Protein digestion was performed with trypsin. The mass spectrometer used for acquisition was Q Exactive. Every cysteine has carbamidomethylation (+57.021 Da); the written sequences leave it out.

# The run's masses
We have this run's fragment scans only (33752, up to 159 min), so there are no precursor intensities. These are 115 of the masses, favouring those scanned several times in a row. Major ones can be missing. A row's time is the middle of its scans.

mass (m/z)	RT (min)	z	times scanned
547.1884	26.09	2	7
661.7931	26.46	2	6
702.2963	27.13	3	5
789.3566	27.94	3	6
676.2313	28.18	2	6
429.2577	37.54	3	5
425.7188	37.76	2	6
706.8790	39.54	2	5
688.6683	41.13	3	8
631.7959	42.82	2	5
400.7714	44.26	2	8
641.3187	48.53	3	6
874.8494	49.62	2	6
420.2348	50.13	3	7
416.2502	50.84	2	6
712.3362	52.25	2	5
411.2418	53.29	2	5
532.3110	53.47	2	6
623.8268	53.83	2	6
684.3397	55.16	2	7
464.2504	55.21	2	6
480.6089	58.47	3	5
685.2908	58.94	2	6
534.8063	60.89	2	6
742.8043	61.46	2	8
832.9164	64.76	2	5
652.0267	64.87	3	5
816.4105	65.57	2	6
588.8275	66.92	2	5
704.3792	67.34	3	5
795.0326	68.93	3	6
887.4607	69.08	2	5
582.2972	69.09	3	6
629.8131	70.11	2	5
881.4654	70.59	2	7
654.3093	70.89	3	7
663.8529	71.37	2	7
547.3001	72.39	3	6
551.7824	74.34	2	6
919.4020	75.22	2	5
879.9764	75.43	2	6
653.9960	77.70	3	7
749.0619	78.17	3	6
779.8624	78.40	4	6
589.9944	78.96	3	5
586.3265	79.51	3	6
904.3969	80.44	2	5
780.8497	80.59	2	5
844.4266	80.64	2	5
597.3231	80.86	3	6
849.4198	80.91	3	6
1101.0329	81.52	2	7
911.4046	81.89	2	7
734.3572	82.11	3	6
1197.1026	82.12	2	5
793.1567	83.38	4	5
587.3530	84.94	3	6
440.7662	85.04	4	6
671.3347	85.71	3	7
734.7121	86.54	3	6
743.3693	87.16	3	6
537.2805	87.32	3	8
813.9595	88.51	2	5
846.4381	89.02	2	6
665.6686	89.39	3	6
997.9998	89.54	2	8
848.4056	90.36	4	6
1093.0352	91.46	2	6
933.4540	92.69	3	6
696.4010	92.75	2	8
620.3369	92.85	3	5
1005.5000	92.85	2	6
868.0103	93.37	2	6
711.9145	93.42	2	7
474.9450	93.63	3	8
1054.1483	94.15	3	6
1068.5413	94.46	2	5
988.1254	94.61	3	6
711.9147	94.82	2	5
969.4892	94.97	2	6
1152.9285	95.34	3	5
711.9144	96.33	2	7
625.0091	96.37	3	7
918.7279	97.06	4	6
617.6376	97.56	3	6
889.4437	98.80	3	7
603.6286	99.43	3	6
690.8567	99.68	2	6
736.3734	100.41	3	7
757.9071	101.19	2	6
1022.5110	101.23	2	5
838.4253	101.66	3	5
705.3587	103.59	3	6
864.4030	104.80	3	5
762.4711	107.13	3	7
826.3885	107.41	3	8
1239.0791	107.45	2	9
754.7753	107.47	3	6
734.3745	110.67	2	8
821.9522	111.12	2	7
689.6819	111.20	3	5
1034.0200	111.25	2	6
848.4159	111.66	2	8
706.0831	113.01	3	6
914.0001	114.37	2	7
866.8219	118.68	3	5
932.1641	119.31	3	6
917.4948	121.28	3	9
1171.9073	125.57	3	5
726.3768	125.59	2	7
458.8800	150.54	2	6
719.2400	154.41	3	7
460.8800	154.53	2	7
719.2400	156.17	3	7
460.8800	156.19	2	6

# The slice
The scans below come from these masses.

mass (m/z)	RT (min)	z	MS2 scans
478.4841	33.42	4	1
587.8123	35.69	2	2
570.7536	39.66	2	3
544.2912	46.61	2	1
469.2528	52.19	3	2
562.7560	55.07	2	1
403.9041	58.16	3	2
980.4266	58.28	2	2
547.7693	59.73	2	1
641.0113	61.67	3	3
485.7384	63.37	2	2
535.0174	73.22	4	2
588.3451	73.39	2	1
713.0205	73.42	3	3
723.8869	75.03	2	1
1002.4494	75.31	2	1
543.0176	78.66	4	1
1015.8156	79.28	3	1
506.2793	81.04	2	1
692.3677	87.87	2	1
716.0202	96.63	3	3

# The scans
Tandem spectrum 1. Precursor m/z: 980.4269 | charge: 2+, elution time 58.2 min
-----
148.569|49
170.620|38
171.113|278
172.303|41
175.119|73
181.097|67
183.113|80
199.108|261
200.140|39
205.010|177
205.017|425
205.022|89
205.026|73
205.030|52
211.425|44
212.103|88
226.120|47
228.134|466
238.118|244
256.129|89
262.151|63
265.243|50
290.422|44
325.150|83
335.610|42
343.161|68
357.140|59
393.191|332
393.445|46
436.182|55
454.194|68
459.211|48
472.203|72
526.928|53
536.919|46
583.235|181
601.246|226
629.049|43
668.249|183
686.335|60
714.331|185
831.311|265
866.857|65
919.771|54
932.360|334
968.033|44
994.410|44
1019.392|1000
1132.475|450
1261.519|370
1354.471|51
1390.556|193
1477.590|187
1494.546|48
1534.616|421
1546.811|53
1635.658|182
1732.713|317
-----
Marked peaks: int. PT-CO at 171.113, y1 at 175.119, int. PT-H2O at 181.097, int. PT at 199.108, a2 at 200.140, int. NP at 212.103, b2 at 228.134, int. PTG-H2O at 238.118, int. PTG at 256.129, y2 at 262.151, int. PTGS at 343.161, y3 at 393.191, int. SEEI at 459.211, int. PTGSE at 472.203, int. PTGSEE at 601.246, y5 at 668.249, y6 at 831.311, y15(2+) at 866.857, y7 at 932.360, y8 at 1019.392, y9 at 1132.475, y10 at 1261.519, y11 at 1390.556, y12 at 1477.590, y13 at 1534.616, y14 at 1635.658, y15 at 1732.713
Sequences that fit: {"LNPTGSEEISTYCDMSR": "50%", "INPTGSEEISTYCDMSR": "50%"}
The sequence fits with Ile and with Leu.

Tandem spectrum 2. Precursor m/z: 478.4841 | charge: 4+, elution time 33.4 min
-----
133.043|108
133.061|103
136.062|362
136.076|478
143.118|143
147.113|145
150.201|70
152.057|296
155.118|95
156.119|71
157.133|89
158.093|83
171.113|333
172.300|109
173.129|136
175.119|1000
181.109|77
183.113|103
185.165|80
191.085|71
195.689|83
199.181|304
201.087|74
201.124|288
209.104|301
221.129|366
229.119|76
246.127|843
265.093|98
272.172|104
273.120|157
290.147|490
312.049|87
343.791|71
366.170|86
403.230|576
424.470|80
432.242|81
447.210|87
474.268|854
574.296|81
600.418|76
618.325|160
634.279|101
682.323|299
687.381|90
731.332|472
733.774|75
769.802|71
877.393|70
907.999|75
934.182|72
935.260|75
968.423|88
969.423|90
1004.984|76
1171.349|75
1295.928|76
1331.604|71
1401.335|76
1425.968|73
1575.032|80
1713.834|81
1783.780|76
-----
Marked peaks: imm(Y) at 136.076, y1-NH3 at 158.093, y1 at 175.119, a2 at 181.109, b2 at 209.104, y2-NH3 at 273.120, y2 at 290.147, y3 at 403.230, b4 at 447.210, y4 at 474.268, b8 at 968.423, b8 isotope at 969.423
Sequences that fit: {"AHTHYTQEAVNGQAIDR": "90%"}

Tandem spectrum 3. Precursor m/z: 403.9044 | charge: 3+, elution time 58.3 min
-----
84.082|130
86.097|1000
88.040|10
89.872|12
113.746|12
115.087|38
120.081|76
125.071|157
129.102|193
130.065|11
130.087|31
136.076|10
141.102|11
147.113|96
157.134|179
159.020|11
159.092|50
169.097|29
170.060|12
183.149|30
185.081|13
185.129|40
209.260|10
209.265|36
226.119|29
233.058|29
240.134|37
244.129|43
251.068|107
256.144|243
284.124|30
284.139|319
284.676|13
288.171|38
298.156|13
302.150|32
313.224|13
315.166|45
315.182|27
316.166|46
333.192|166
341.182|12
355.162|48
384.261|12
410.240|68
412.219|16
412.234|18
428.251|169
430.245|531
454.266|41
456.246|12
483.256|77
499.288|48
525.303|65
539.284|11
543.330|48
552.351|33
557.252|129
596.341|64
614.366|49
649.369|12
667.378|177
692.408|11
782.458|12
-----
Marked peaks: imm(K-NH3) at 84.082, imm(L/I) at 86.097, imm(D) at 88.040, y1-H2O at 129.102, y1-NH3 at 130.087, int. PA-CO at 141.102, y1 at 147.113, a2 at 157.134, imm(W) at 159.092, int. PA at 169.097, b2 at 185.129, int. PAA at 240.134, int. KD at 244.129, int. PW-CO at 256.144, int. DPA at 284.124, int. PW at 284.139, b3 at 313.224, y2-H2O at 315.182, y2-NH3 at 316.166, y2 at 333.192, int. KDP at 341.182, int. DPAA at 355.162, b4-H2O at 410.240, int. KDPA at 412.219, y3-H2O at 412.234, b4 at 428.251, y3 at 430.245, int. LKDP at 454.266, b5 at 525.303, y4 at 543.330, b6 at 596.341, y5 at 614.366, b7-H2O at 649.369, b7 at 667.378, y7 at 782.458
Sequences that fit: {"ALKDPAAIPWK": "99%"}

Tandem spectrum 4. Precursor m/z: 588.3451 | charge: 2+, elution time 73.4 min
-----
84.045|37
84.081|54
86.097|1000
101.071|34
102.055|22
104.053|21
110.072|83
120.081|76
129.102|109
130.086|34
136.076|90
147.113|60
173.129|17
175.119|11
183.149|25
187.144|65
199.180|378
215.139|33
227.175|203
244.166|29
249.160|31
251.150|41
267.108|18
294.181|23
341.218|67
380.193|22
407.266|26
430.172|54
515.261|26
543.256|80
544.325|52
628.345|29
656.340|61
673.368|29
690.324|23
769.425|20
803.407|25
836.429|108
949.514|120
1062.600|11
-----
Marked peaks: imm(E-H2O) at 84.045, imm(K-NH3) at 84.081, imm(L/I) at 86.097, imm(E) at 102.055, imm(H) at 110.072, imm(F) at 120.081, y1-H2O at 129.102, y1-NH3 at 130.086, imm(Y) at 136.076, y1 at 147.113, a2 at 199.180, b2 at 227.175, int. HL at 251.150, int. EH at 267.108, y2 at 294.181, int. EHL at 380.193, y3 at 407.266, int. YEH at 430.172, int. IYEH at 543.256, y4 at 544.325, y5-NH3 at 656.340, y5 at 673.368, b6 at 769.425, y6 at 836.429, y7 at 949.514, y8 at 1062.600
Sequences that fit: {"ILIYEHLFK": "99%"}

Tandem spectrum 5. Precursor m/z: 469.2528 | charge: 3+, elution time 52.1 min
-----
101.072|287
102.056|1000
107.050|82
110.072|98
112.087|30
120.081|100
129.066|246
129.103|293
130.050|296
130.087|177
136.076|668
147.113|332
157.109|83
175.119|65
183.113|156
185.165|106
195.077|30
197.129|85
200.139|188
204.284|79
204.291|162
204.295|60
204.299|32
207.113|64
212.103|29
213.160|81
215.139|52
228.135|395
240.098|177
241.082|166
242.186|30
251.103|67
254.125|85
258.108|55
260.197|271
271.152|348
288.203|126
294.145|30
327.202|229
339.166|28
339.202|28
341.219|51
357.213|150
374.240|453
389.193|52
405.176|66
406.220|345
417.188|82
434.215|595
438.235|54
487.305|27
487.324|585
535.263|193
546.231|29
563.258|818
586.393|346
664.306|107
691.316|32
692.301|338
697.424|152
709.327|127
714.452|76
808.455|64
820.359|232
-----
Marked peaks: imm(Q) at 101.072, imm(E) at 102.056, imm(R-NH3) at 112.087, y1-H2O at 129.103, y1-NH3 at 130.087, imm(Y) at 136.076, y1 at 147.113, int. VI-CO at 185.165, int. QV-CO at 200.139, int. VI at 213.160, int. QV at 228.135, int. EQ-H2O at 240.098, y2-H2O at 242.186, b2-NH3 at 254.125, int. EQ at 258.108, y2 at 260.197, b2 at 271.152, int. VIN at 327.202, int. QVI at 341.219, y3-NH3 at 357.213, y3 at 374.240, a3 at 406.220, b3-NH3 at 417.188, b3 at 434.215, y4 at 487.324, a4 at 535.263, b4-NH3 at 546.231, b4 at 563.258, y5 at 586.393, a5 at 664.306, b5 at 692.301, y6-NH3 at 697.424, y6 at 714.452, b6 at 820.359
Sequences that fit: {"RNYEEQVINLK": "99%"}

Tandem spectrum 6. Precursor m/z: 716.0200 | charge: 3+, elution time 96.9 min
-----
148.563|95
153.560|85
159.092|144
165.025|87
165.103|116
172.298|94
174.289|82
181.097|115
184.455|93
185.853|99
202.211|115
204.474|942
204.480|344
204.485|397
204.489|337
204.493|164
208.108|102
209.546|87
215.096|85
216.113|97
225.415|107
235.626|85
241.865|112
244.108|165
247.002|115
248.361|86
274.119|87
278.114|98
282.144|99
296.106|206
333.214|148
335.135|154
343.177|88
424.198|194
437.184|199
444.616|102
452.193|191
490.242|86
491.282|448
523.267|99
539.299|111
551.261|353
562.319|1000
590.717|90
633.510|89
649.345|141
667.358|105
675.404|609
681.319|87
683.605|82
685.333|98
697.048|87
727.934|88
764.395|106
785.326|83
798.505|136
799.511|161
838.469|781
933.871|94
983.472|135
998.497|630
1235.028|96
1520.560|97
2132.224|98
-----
Marked peaks: none made
Sequences that fit: unidentified

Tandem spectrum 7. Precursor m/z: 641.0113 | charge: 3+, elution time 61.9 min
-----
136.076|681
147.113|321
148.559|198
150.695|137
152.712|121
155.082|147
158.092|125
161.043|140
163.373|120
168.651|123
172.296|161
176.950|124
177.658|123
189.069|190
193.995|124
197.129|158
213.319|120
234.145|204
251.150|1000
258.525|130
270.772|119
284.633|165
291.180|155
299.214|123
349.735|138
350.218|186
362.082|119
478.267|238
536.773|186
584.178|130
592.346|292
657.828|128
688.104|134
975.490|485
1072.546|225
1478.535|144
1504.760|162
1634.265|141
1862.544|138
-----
Marked peaks: y1 at 147.113, y2 at 234.145, b2 at 251.150, b3 at 350.218, y4 at 478.267, y10(2+) at 536.773, b5 at 592.346, y9 at 975.490, y10 at 1072.546
Sequences that fit: {"LHVIEVGTPPTGNQPFSK": "90%"}

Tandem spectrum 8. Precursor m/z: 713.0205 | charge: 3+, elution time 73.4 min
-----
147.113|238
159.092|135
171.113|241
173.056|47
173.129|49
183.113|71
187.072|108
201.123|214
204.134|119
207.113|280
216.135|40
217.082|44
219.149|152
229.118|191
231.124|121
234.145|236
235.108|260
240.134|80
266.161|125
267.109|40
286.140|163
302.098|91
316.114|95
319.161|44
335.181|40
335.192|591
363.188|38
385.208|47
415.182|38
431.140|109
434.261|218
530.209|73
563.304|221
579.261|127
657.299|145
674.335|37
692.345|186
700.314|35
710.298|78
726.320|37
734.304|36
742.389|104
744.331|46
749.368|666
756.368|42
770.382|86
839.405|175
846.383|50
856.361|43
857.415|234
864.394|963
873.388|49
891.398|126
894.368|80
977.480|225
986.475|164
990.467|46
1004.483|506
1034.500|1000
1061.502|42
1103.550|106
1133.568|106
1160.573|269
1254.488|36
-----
Marked peaks: y1 at 147.113, int. GI at 171.113, int. DG at 173.056, int. IS-CO at 173.129, int. IS-H2O at 183.113, int. GQ[Deamidated] at 187.072, int. IS at 201.123, int. SF-CO at 207.113, y2-H2O at 216.135, int. DI at 229.118, y2 at 234.145, int. SF at 235.108, b2 at 266.161, int. HE at 267.109, int. GID at 286.140, int. DGQ[Deamidated] at 302.098, int. GQ[Deamidated]E at 316.114, y3 at 335.192, int. VGID at 385.208, int. IDGQ[Deamidated] at 415.182, int. DGQ[Deamidated]E at 431.140, y4 at 434.261, y5 at 563.304, b5 at 657.299, y6-H2O at 674.335, y6 at 692.345, a6 at 742.389, y7 at 749.368, b6 at 770.382, b7-H2O at 839.405, y8-H2O at 846.383, b7 at 857.415, y8 at 864.394, y9 at 977.480, b8-H2O at 986.475, b8 at 1004.483, y10 at 1034.500, b9 at 1103.550, y11 at 1133.568, b10 at 1160.573
Sequences that fit: {"KHEFDISFVGIDGQ[Deamidated]EVTSK": "98%"}

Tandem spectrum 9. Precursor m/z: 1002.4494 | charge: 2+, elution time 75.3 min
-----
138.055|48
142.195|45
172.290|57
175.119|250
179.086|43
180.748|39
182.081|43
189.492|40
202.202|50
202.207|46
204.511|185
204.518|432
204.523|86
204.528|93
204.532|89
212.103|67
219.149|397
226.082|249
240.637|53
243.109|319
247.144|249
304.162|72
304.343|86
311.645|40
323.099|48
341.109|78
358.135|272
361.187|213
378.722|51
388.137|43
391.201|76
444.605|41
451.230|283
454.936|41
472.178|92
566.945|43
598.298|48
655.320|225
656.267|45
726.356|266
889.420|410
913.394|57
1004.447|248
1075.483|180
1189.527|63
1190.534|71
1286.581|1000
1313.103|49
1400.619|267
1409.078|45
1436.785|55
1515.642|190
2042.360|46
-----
Marked peaks: y1 at 175.119, int. NP at 212.103, a2 at 219.149, int. NQ at 243.109, b2 at 247.144, y2 at 304.162, int. NQD at 358.135, b3 at 361.187, y3 at 451.230, int. NQDN at 472.178, y4 at 598.298, y5 at 655.320, y6 at 726.356, y7 at 889.420, y8 at 1004.447, y9 at 1075.483, y10 at 1189.527, y10 isotope at 1190.534, y11 at 1286.581, y12 at 1400.619, y13 at 1515.642
Sequences that fit: {"FVNQDNPNADYAGFFER": "99%"}

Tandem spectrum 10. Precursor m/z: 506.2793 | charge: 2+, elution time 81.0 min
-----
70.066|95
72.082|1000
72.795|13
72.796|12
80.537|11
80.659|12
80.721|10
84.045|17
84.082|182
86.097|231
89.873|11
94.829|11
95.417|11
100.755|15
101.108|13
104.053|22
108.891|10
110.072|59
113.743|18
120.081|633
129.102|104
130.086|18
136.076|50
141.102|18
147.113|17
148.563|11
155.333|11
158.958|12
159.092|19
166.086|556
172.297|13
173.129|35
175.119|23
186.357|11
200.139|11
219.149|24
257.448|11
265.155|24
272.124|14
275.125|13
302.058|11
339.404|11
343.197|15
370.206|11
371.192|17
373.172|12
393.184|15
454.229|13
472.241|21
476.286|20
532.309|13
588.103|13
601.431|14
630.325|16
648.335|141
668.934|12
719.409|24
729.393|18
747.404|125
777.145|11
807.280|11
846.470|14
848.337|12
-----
Marked peaks: imm(V) at 72.082, imm(K-NH3) at 84.082, a1 at 101.108, imm(F) at 120.081, y1 at 166.086, y2 at 265.155, int. VGD at 272.124, int. VGDV at 371.192, int. TVGD at 373.172, b4 at 476.286, b6-H2O at 630.325, b6 at 648.335, a7 at 719.409, b7-H2O at 729.393, b7 at 747.404, b8 at 846.470
Sequences that fit: {"KFTVGDVVF": "95%"}

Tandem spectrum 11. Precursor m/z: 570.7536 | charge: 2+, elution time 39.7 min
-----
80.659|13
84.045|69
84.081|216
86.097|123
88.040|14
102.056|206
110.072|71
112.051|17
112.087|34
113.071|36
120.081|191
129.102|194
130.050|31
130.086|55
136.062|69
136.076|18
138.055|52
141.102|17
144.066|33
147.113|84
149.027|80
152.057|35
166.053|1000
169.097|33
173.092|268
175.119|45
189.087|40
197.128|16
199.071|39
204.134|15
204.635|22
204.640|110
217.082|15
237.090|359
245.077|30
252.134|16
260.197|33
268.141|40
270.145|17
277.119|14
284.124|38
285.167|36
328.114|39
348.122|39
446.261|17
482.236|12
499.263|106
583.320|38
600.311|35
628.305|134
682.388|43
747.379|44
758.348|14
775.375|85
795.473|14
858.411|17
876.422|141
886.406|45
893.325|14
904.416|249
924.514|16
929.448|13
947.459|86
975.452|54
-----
Marked peaks: imm(E-H2O) at 84.045, imm(D) at 88.040, imm(E) at 102.056, imm(R-NH3) at 112.087, imm(F) at 120.081, y1 at 166.053, y2-CH4SO at 173.092, int. DE-CO at 217.082, y2 at 237.090, int. DE at 245.077, b2-NH3 at 268.141, int. EF at 277.119, b2 at 285.167, y3-H2O at 348.122, b4-NH3 at 482.236, b4 at 499.263, a5 at 600.311, b5 at 628.305, a6 at 747.379, b6-NH3 at 758.348, b6 at 775.375, a7 at 876.422, b7-H2O at 886.406, b7 at 904.416, a8 at 947.459, b8 at 975.452
Sequences that fit: {"QRVDEFEAM[Oxidation]": "99%"}

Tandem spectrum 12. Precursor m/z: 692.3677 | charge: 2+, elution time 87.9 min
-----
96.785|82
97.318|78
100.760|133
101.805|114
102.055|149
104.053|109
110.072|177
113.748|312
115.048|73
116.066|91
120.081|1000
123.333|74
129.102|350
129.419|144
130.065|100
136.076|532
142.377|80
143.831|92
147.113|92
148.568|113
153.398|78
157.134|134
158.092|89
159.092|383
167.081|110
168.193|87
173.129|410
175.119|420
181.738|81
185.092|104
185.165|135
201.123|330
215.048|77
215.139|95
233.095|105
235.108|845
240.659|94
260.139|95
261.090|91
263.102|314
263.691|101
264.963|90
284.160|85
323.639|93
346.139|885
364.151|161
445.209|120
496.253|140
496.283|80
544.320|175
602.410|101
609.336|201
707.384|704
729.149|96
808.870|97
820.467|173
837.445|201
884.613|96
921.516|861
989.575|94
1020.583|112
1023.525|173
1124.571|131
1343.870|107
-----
Marked peaks: imm(F) at 120.081, imm(Y) at 136.076, y1-NH3 at 158.092, int. TV-CO at 173.129, y1 at 175.119, int. TV at 201.123, int. TI at 215.139, a2 at 235.108, b2 at 263.102, b3-H2O at 346.139, b3 at 364.151, b4-H2O at 445.209, y5 at 544.320, y6 at 707.384, y7 at 820.467, y8 at 921.516, y9 at 1020.583
Sequences that fit: {"DFTVTIYNAIAR": "99%"}
Probable co-eluting peptide: EMTWEVLSFSR [z=2] - b2 at 261.090, y4 at 496.253, y5 at 609.336, y7 at 837.445, y8 at 1023.525, y9 at 1124.571

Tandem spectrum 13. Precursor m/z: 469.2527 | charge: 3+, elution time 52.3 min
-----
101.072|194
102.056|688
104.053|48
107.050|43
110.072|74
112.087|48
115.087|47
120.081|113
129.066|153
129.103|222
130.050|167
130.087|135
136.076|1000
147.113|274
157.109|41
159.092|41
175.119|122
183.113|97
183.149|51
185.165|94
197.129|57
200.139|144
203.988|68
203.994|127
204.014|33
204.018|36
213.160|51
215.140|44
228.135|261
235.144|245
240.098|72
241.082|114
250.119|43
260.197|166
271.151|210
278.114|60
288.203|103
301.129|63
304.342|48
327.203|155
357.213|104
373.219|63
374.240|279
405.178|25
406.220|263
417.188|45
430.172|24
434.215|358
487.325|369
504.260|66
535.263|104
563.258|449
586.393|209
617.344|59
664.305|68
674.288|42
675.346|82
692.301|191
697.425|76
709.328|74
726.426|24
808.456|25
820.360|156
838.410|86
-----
Same precursor as scan 5 and at about the same time. Shared peaks include scan 5's b4, b5, b6, y1, y2, y3, y4 and y5.
Marked peaks: imm(Q) at 101.072, imm(E) at 102.056, imm(R-NH3) at 112.087, y1-H2O at 129.103, y1-NH3 at 130.087, imm(Y) at 136.076, y1 at 147.113, int. VI-CO at 185.165, int. QV-CO at 200.139, int. VI at 213.160, int. QV at 228.135, int. NY-CO at 250.119, y2 at 260.197, b2 at 271.151, int. NY at 278.114, int. VIN at 327.203, y3-NH3 at 357.213, y3 at 374.240, a3 at 406.220, b3-NH3 at 417.188, b3 at 434.215, y4 at 487.325, a4 at 535.263, b4 at 563.258, y5 at 586.393, a5 at 664.305, b5-H2O at 674.288, b5 at 692.301, y6-NH3 at 697.425, b6 at 820.360
Sequences that fit: {"RNYEEQVINLK": "99%"}

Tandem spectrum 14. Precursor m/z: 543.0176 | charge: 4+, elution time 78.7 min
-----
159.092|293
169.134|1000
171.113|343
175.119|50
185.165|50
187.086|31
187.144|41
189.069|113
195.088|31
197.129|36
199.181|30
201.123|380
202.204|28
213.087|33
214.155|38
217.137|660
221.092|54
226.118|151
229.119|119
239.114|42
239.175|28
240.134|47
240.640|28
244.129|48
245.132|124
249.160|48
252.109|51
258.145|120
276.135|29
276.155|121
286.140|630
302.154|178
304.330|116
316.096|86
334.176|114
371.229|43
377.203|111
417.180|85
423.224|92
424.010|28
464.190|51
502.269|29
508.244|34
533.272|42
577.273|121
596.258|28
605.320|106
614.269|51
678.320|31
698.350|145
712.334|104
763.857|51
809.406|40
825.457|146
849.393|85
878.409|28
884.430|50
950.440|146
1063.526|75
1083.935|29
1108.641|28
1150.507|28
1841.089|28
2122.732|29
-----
Marked peaks: a2 at 217.137, b2 at 245.132, int. GGH at 252.109, y2-H2O at 258.145, y2 at 276.155, int. GLD at 286.140, b3 at 302.154, y3 at 377.203, int. MGLD at 417.180, int. PDGGH at 464.190, y4 at 508.244, int. PDGGHL at 577.273, y6 at 712.334, y14(2+) at 763.857, y7 at 849.393, y8 at 950.440, y9 at 1063.526
Sequences that fit: {"IMGLDLPDGGHLTHGFMTEK": "99%"}

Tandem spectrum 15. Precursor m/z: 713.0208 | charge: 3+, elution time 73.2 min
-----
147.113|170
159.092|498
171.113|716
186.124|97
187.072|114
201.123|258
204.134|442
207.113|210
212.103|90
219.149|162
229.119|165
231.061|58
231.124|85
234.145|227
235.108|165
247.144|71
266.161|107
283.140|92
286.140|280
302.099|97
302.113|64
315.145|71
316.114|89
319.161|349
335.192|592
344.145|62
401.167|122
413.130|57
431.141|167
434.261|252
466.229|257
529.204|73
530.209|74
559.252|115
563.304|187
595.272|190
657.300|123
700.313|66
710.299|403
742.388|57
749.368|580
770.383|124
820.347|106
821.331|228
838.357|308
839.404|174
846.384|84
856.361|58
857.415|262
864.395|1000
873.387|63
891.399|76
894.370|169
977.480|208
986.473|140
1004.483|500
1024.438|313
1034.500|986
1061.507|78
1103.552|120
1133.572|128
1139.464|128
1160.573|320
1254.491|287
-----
Same precursor as scan 8 and at about the same time. The peaks in common include scan 8's y3, y4, y5, y7, y8, y9, y10 and y11.
Marked peaks: y1 at 147.113, int. GI at 171.113, int. GQ[Deamidated] at 187.072, int. IS at 201.123, int. SF-CO at 207.113, int. FV-CO at 219.149, int. DI at 229.119, y2 at 234.145, int. SF at 235.108, int. FV at 247.144, b2 at 266.161, int. GID at 286.140, int. DGQ[Deamidated] at 302.099, int. GQ[Deamidated]E at 316.114, y3 at 335.192, int. DGQ[Deamidated]E at 431.141, y4 at 434.261, int. HEFD at 529.204, y5 at 563.304, b5 at 657.300, a6 at 742.388, y7 at 749.368, b6 at 770.383, b7-H2O at 839.404, y8-H2O at 846.384, b7 at 857.415, y8 at 864.395, y9 at 977.480, b8-H2O at 986.473, b8 at 1004.483, y10 at 1034.500, b9 at 1103.552, y11 at 1133.572, b10 at 1160.573
Sequences that fit: {"KHEFDISFVGIDGQ[Deamidated]EVTSK": "98%"}

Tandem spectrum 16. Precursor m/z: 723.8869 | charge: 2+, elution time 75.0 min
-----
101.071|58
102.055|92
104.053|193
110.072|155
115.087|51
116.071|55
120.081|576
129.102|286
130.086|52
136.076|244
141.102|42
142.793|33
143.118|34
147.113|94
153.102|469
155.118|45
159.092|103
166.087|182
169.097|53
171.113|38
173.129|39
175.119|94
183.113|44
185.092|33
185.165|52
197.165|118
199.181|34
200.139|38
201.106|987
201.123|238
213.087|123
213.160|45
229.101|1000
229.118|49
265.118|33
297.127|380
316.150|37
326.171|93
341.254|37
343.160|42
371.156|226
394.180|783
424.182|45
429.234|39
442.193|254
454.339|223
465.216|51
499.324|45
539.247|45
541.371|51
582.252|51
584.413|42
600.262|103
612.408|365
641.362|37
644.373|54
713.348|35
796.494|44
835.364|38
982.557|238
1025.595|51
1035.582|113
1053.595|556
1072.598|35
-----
Marked peaks: imm(M) at 104.053, imm(F) at 120.081, y1 at 166.087, y2 at 297.127, b3 at 341.254, int. SAPS at 343.160, int. PSAD at 371.156, y3 at 394.180, int. PSADA at 442.193, b4 at 454.339, y4 at 465.216, int. PSADAP at 539.247, b5 at 541.371, a6 at 584.413, b6 at 612.408, b8 at 796.494, y8 at 835.364, b10 at 982.557, a11 at 1025.595, b11-H2O at 1035.582, b11 at 1053.595
Sequences that fit: {"KVIISAPSADAPMF": "99%"}

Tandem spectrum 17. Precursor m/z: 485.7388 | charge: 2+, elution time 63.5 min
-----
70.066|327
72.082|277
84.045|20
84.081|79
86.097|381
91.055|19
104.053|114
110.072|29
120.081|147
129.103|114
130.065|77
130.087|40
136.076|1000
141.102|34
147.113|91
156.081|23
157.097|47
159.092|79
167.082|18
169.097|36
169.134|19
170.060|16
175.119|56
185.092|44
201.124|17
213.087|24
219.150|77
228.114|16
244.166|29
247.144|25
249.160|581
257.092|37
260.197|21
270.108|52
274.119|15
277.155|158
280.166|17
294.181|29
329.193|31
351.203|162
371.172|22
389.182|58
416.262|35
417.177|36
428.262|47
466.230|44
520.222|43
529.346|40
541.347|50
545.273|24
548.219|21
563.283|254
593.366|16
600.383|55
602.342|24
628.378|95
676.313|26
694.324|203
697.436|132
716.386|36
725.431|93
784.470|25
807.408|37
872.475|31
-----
Marked peaks: imm(P) at 70.066, imm(K-NH3) at 84.081, imm(L/I) at 86.097, imm(M) at 104.053, imm(F) at 120.081, y1-H2O at 129.103, y1-NH3 at 130.087, imm(Y) at 136.076, y1 at 147.113, int. PD-CO at 185.092, int. PD at 213.087, a2 at 249.160, int. PDG at 270.108, b2 at 277.155, y2 at 294.181, y3 at 351.203, int. PDGF at 417.177, y4 at 466.230, y5-H2O at 545.273, y5 at 563.283, y6-H2O at 676.313, y6 at 694.324, y7 at 807.408
Sequences that fit: {"YLMPDGFK": "99%"}

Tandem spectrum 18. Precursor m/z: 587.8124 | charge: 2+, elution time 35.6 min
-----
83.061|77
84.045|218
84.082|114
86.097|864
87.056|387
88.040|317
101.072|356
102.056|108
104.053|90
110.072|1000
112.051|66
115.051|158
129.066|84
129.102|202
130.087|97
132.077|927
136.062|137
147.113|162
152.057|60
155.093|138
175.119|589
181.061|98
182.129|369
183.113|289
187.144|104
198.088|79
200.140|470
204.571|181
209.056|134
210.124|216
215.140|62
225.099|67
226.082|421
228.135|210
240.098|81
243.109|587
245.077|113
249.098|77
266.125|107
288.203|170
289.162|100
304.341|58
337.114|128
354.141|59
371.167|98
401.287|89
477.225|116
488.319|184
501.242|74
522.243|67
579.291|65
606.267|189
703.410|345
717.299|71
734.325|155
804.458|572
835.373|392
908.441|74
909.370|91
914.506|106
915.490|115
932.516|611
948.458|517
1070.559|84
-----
Marked peaks: imm(Q-NH3) at 84.045, imm(L/I) at 86.097, a1 at 87.056, imm(Q) at 101.072, y1 at 175.119, b2-H2O at 225.099, b2-NH3 at 226.082, b2 at 243.109, y2 at 288.203, b3-NH3 at 354.141, b3 at 371.167, y3 at 401.287, y4 at 488.319, y6 at 703.410, y7 at 804.458, y8-H2O at 914.506, y8-NH3 at 915.490, y8 at 932.516
Sequences that fit: {"NQQTNTSLIR": "99%"}
Probable co-eluting peptide: QVLTQENGMR [z=2] - b2 at 228.135, y4 at 477.225, y5 at 606.267, y6 at 734.325, y7 at 835.373, y8 at 948.458

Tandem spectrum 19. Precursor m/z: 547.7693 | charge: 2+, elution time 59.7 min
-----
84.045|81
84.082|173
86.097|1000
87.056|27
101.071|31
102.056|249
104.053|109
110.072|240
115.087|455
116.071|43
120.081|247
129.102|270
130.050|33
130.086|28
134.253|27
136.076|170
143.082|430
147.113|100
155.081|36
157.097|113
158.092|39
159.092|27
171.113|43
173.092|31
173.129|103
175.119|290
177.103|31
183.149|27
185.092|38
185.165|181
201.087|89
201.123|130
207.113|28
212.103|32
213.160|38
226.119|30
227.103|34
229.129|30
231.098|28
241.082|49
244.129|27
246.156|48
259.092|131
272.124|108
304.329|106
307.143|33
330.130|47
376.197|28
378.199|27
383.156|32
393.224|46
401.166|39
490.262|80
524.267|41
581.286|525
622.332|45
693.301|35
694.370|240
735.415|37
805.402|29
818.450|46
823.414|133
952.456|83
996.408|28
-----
Marked peaks: imm(E-H2O) at 84.045, imm(L/I) at 86.097, imm(E) at 102.056, imm(M) at 104.053, a2 at 115.087, imm(F) at 120.081, b2 at 143.082, y1-NH3 at 158.092, int. IG at 171.113, int. AE-CO at 173.092, y1 at 175.119, int. AE at 201.087, y2-NH3 at 229.129, int. EE-CO at 231.098, int. EE-H2O at 241.082, a3 at 244.129, y2 at 246.156, int. EE at 259.092, b3 at 272.124, int. AEE at 330.130, y3-NH3 at 376.197, b4-H2O at 383.156, y3 at 393.224, b4 at 401.166, y4 at 524.267, y5 at 581.286, y6 at 694.370, y7-H2O at 805.402, y7 at 823.414, y8 at 952.456
Sequences that fit: {"AAEEIGMFAR": "99%"}

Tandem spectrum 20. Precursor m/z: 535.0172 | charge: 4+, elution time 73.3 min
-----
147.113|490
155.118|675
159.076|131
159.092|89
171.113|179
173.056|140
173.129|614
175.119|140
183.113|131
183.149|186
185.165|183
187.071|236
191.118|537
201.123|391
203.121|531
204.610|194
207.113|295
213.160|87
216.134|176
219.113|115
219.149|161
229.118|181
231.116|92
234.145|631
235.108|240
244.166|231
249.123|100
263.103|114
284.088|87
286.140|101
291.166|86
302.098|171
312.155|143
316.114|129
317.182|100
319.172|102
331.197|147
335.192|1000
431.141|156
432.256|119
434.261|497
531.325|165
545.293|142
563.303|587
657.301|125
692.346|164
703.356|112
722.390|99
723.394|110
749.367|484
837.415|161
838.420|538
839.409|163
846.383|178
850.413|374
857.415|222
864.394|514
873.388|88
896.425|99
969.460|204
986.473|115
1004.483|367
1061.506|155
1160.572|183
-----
Same neutral mass as scan 8, in a different charge state and at about the same time. Shared peaks include scan 8's y1, y2, y3, y4, y5, y6, y7 and y8.
Marked peaks: y1 at 147.113, int. GQ[Deamidated]-CO at 159.076, y3-H2O(2+) at 159.092, int. GI at 171.113, int. DG at 173.056, int. IS-CO at 173.129, int. IS-H2O at 183.113, int. GQ[Deamidated] at 187.071, int. IS at 201.123, int. SF-CO at 207.113, y2-H2O at 216.134, int. DI at 229.118, y2 at 234.145, int. SF at 235.108, int. FD at 263.103, int. GID at 286.140, int. DGQ[Deamidated] at 302.098, int. GQ[Deamidated]E at 316.114, y3-H2O at 317.182, y3 at 335.192, int. DGQ[Deamidated]E at 431.141, y4 at 434.261, y5-H2O at 545.293, y5 at 563.303, b5 at 657.301, y6 at 692.346, y7 at 749.367, b7-H2O at 839.409, y8-H2O at 846.383, b7 at 857.415, y8 at 864.394, b8-H2O at 986.473, b8 at 1004.483, b10 at 1160.572
Sequences that fit: {"KHEFDISFVGIDGQ[Deamidated]EVTSK": "99%"}

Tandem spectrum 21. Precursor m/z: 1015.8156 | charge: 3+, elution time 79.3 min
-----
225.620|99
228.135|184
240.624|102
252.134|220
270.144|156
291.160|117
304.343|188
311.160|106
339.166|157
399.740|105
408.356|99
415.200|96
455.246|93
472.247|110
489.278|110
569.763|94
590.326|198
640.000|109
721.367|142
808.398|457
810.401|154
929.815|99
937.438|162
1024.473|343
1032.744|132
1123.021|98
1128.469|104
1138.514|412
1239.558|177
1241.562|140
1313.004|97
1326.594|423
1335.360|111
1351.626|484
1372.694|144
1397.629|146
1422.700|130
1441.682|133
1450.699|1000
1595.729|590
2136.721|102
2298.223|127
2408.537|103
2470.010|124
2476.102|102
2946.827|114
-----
Marked peaks: int. NL at 228.135, int. PTA-H2O at 252.134, int. PTA at 270.144, int. DLW at 415.200, y4-NH3 at 472.247, y4 at 489.278, y10(2+) at 569.763, y5 at 590.326, y6 at 721.367, y7 at 808.398, y8 at 937.438, y9 at 1024.473, y10 at 1138.514, y11 at 1239.558, y12 at 1326.594, b11 at 1351.626, y13 at 1397.629, a12 at 1422.700, b12 at 1450.699, y15 at 1595.729
Sequences that fit: {"LDLWNLNHDTEVPTASTNSESMTSLNR": "90%"}

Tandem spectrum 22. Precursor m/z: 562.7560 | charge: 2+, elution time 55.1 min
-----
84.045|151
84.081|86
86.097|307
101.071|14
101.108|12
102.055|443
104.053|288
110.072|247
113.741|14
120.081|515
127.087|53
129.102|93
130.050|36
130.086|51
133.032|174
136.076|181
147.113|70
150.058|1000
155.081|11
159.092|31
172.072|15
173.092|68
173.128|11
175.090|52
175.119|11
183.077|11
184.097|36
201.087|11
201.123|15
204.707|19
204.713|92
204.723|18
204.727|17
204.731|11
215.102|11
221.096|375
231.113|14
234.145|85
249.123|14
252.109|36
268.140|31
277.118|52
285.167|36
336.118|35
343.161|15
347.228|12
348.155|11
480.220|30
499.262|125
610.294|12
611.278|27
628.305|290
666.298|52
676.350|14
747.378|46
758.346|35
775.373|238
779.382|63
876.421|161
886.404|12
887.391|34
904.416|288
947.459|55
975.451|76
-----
Against scan 11, the neutral mass is about 16.00 Da lighter. Shared peaks include scan 11's b2, b4, b5, b6, b7 and b8. Shifted by that mass: that scan's y1 to 150.058, y2 to 221.096.
Marked peaks: imm(E-H2O) at 84.045, a1 at 101.071, imm(E) at 102.055, imm(M) at 104.053, imm(F) at 120.081, y1 at 150.058, int. EA-CO at 173.092, int. EA-H2O at 183.077, int. EA at 201.087, int. VD at 215.102, y2 at 221.096, int. EF-CO at 249.123, b2-NH3 at 268.140, int. EF at 277.118, b2 at 285.167, int. FEA at 348.155, b4 at 499.262, b5-H2O at 610.294, b5-NH3 at 611.278, b5 at 628.305, a6 at 747.378, b6-NH3 at 758.346, b6 at 775.373, a7 at 876.421, b7-H2O at 886.404, b7-NH3 at 887.391, b7 at 904.416, a8 at 947.459, b8 at 975.451
Sequences that fit: {"QRVDEFEAM": "99%"}
Probable co-eluting peptide: HNEVWIISK [z=2] - y1 at 147.113, y2 at 234.145, b2 at 252.109, y3 at 347.228, b4 at 480.220, b5 at 666.298, b6 at 779.382

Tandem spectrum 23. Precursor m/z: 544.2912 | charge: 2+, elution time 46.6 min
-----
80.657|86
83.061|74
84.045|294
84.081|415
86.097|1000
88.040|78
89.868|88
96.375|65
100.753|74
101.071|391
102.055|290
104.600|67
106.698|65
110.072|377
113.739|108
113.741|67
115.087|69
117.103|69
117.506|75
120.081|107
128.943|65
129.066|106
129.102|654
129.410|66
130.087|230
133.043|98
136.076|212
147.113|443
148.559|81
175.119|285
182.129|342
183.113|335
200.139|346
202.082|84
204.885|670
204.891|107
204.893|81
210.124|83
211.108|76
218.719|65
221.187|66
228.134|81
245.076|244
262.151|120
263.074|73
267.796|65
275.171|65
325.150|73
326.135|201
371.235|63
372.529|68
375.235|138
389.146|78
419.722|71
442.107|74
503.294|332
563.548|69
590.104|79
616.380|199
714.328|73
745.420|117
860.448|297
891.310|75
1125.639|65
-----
Marked peaks: imm(E-H2O) at 84.045, imm(L/I) at 86.097, imm(D) at 88.040, a1 at 101.071, imm(E) at 102.055, y1 at 175.119, a2 at 200.139, b2-H2O at 210.124, b2-NH3 at 211.108, b2 at 228.134, y2 at 262.151, b3-H2O at 325.150, b3-NH3 at 326.135, y3 at 375.235, y4 at 503.294, y5 at 616.380, y6 at 745.420, y7 at 860.448
Sequences that fit: {"QVDELQISR": "99%"}

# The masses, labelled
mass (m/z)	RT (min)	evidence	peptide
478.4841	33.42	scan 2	AHTHYTQEAVNGQAIDR
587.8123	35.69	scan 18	NQQTNTSLIR
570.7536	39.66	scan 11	QRVDEFEAM[Oxidation]
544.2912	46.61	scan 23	QVDELQISR
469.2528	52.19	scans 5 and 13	RNYEEQVINLK
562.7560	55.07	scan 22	QRVDEFEAM
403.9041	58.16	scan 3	ALKDPAAIPWK
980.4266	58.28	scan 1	LNPTGSEEISTYCDMSR (I or L uncertain)
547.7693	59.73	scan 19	AAEEIGMFAR
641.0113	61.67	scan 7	LHVIEVGTPPTGNQPFSK
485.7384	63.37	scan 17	YLMPDGFK
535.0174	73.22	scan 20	KHEFDISFVGIDGQ[Deamidated]EVTSK
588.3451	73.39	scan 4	ILIYEHLFK
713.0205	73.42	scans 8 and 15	KHEFDISFVGIDGQ[Deamidated]EVTSK
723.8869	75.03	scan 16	KVIISAPSADAPMF
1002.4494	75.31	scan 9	FVNQDNPNADYAGFFER
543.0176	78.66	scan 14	IMGLDLPDGGHLTHGFMTEK
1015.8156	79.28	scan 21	LDLWNLNHDTEVPTASTNSESMTSLNR
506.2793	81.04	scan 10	KFTVGDVVF
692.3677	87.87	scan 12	DFTVTIYNAIAR
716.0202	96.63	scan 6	unassigned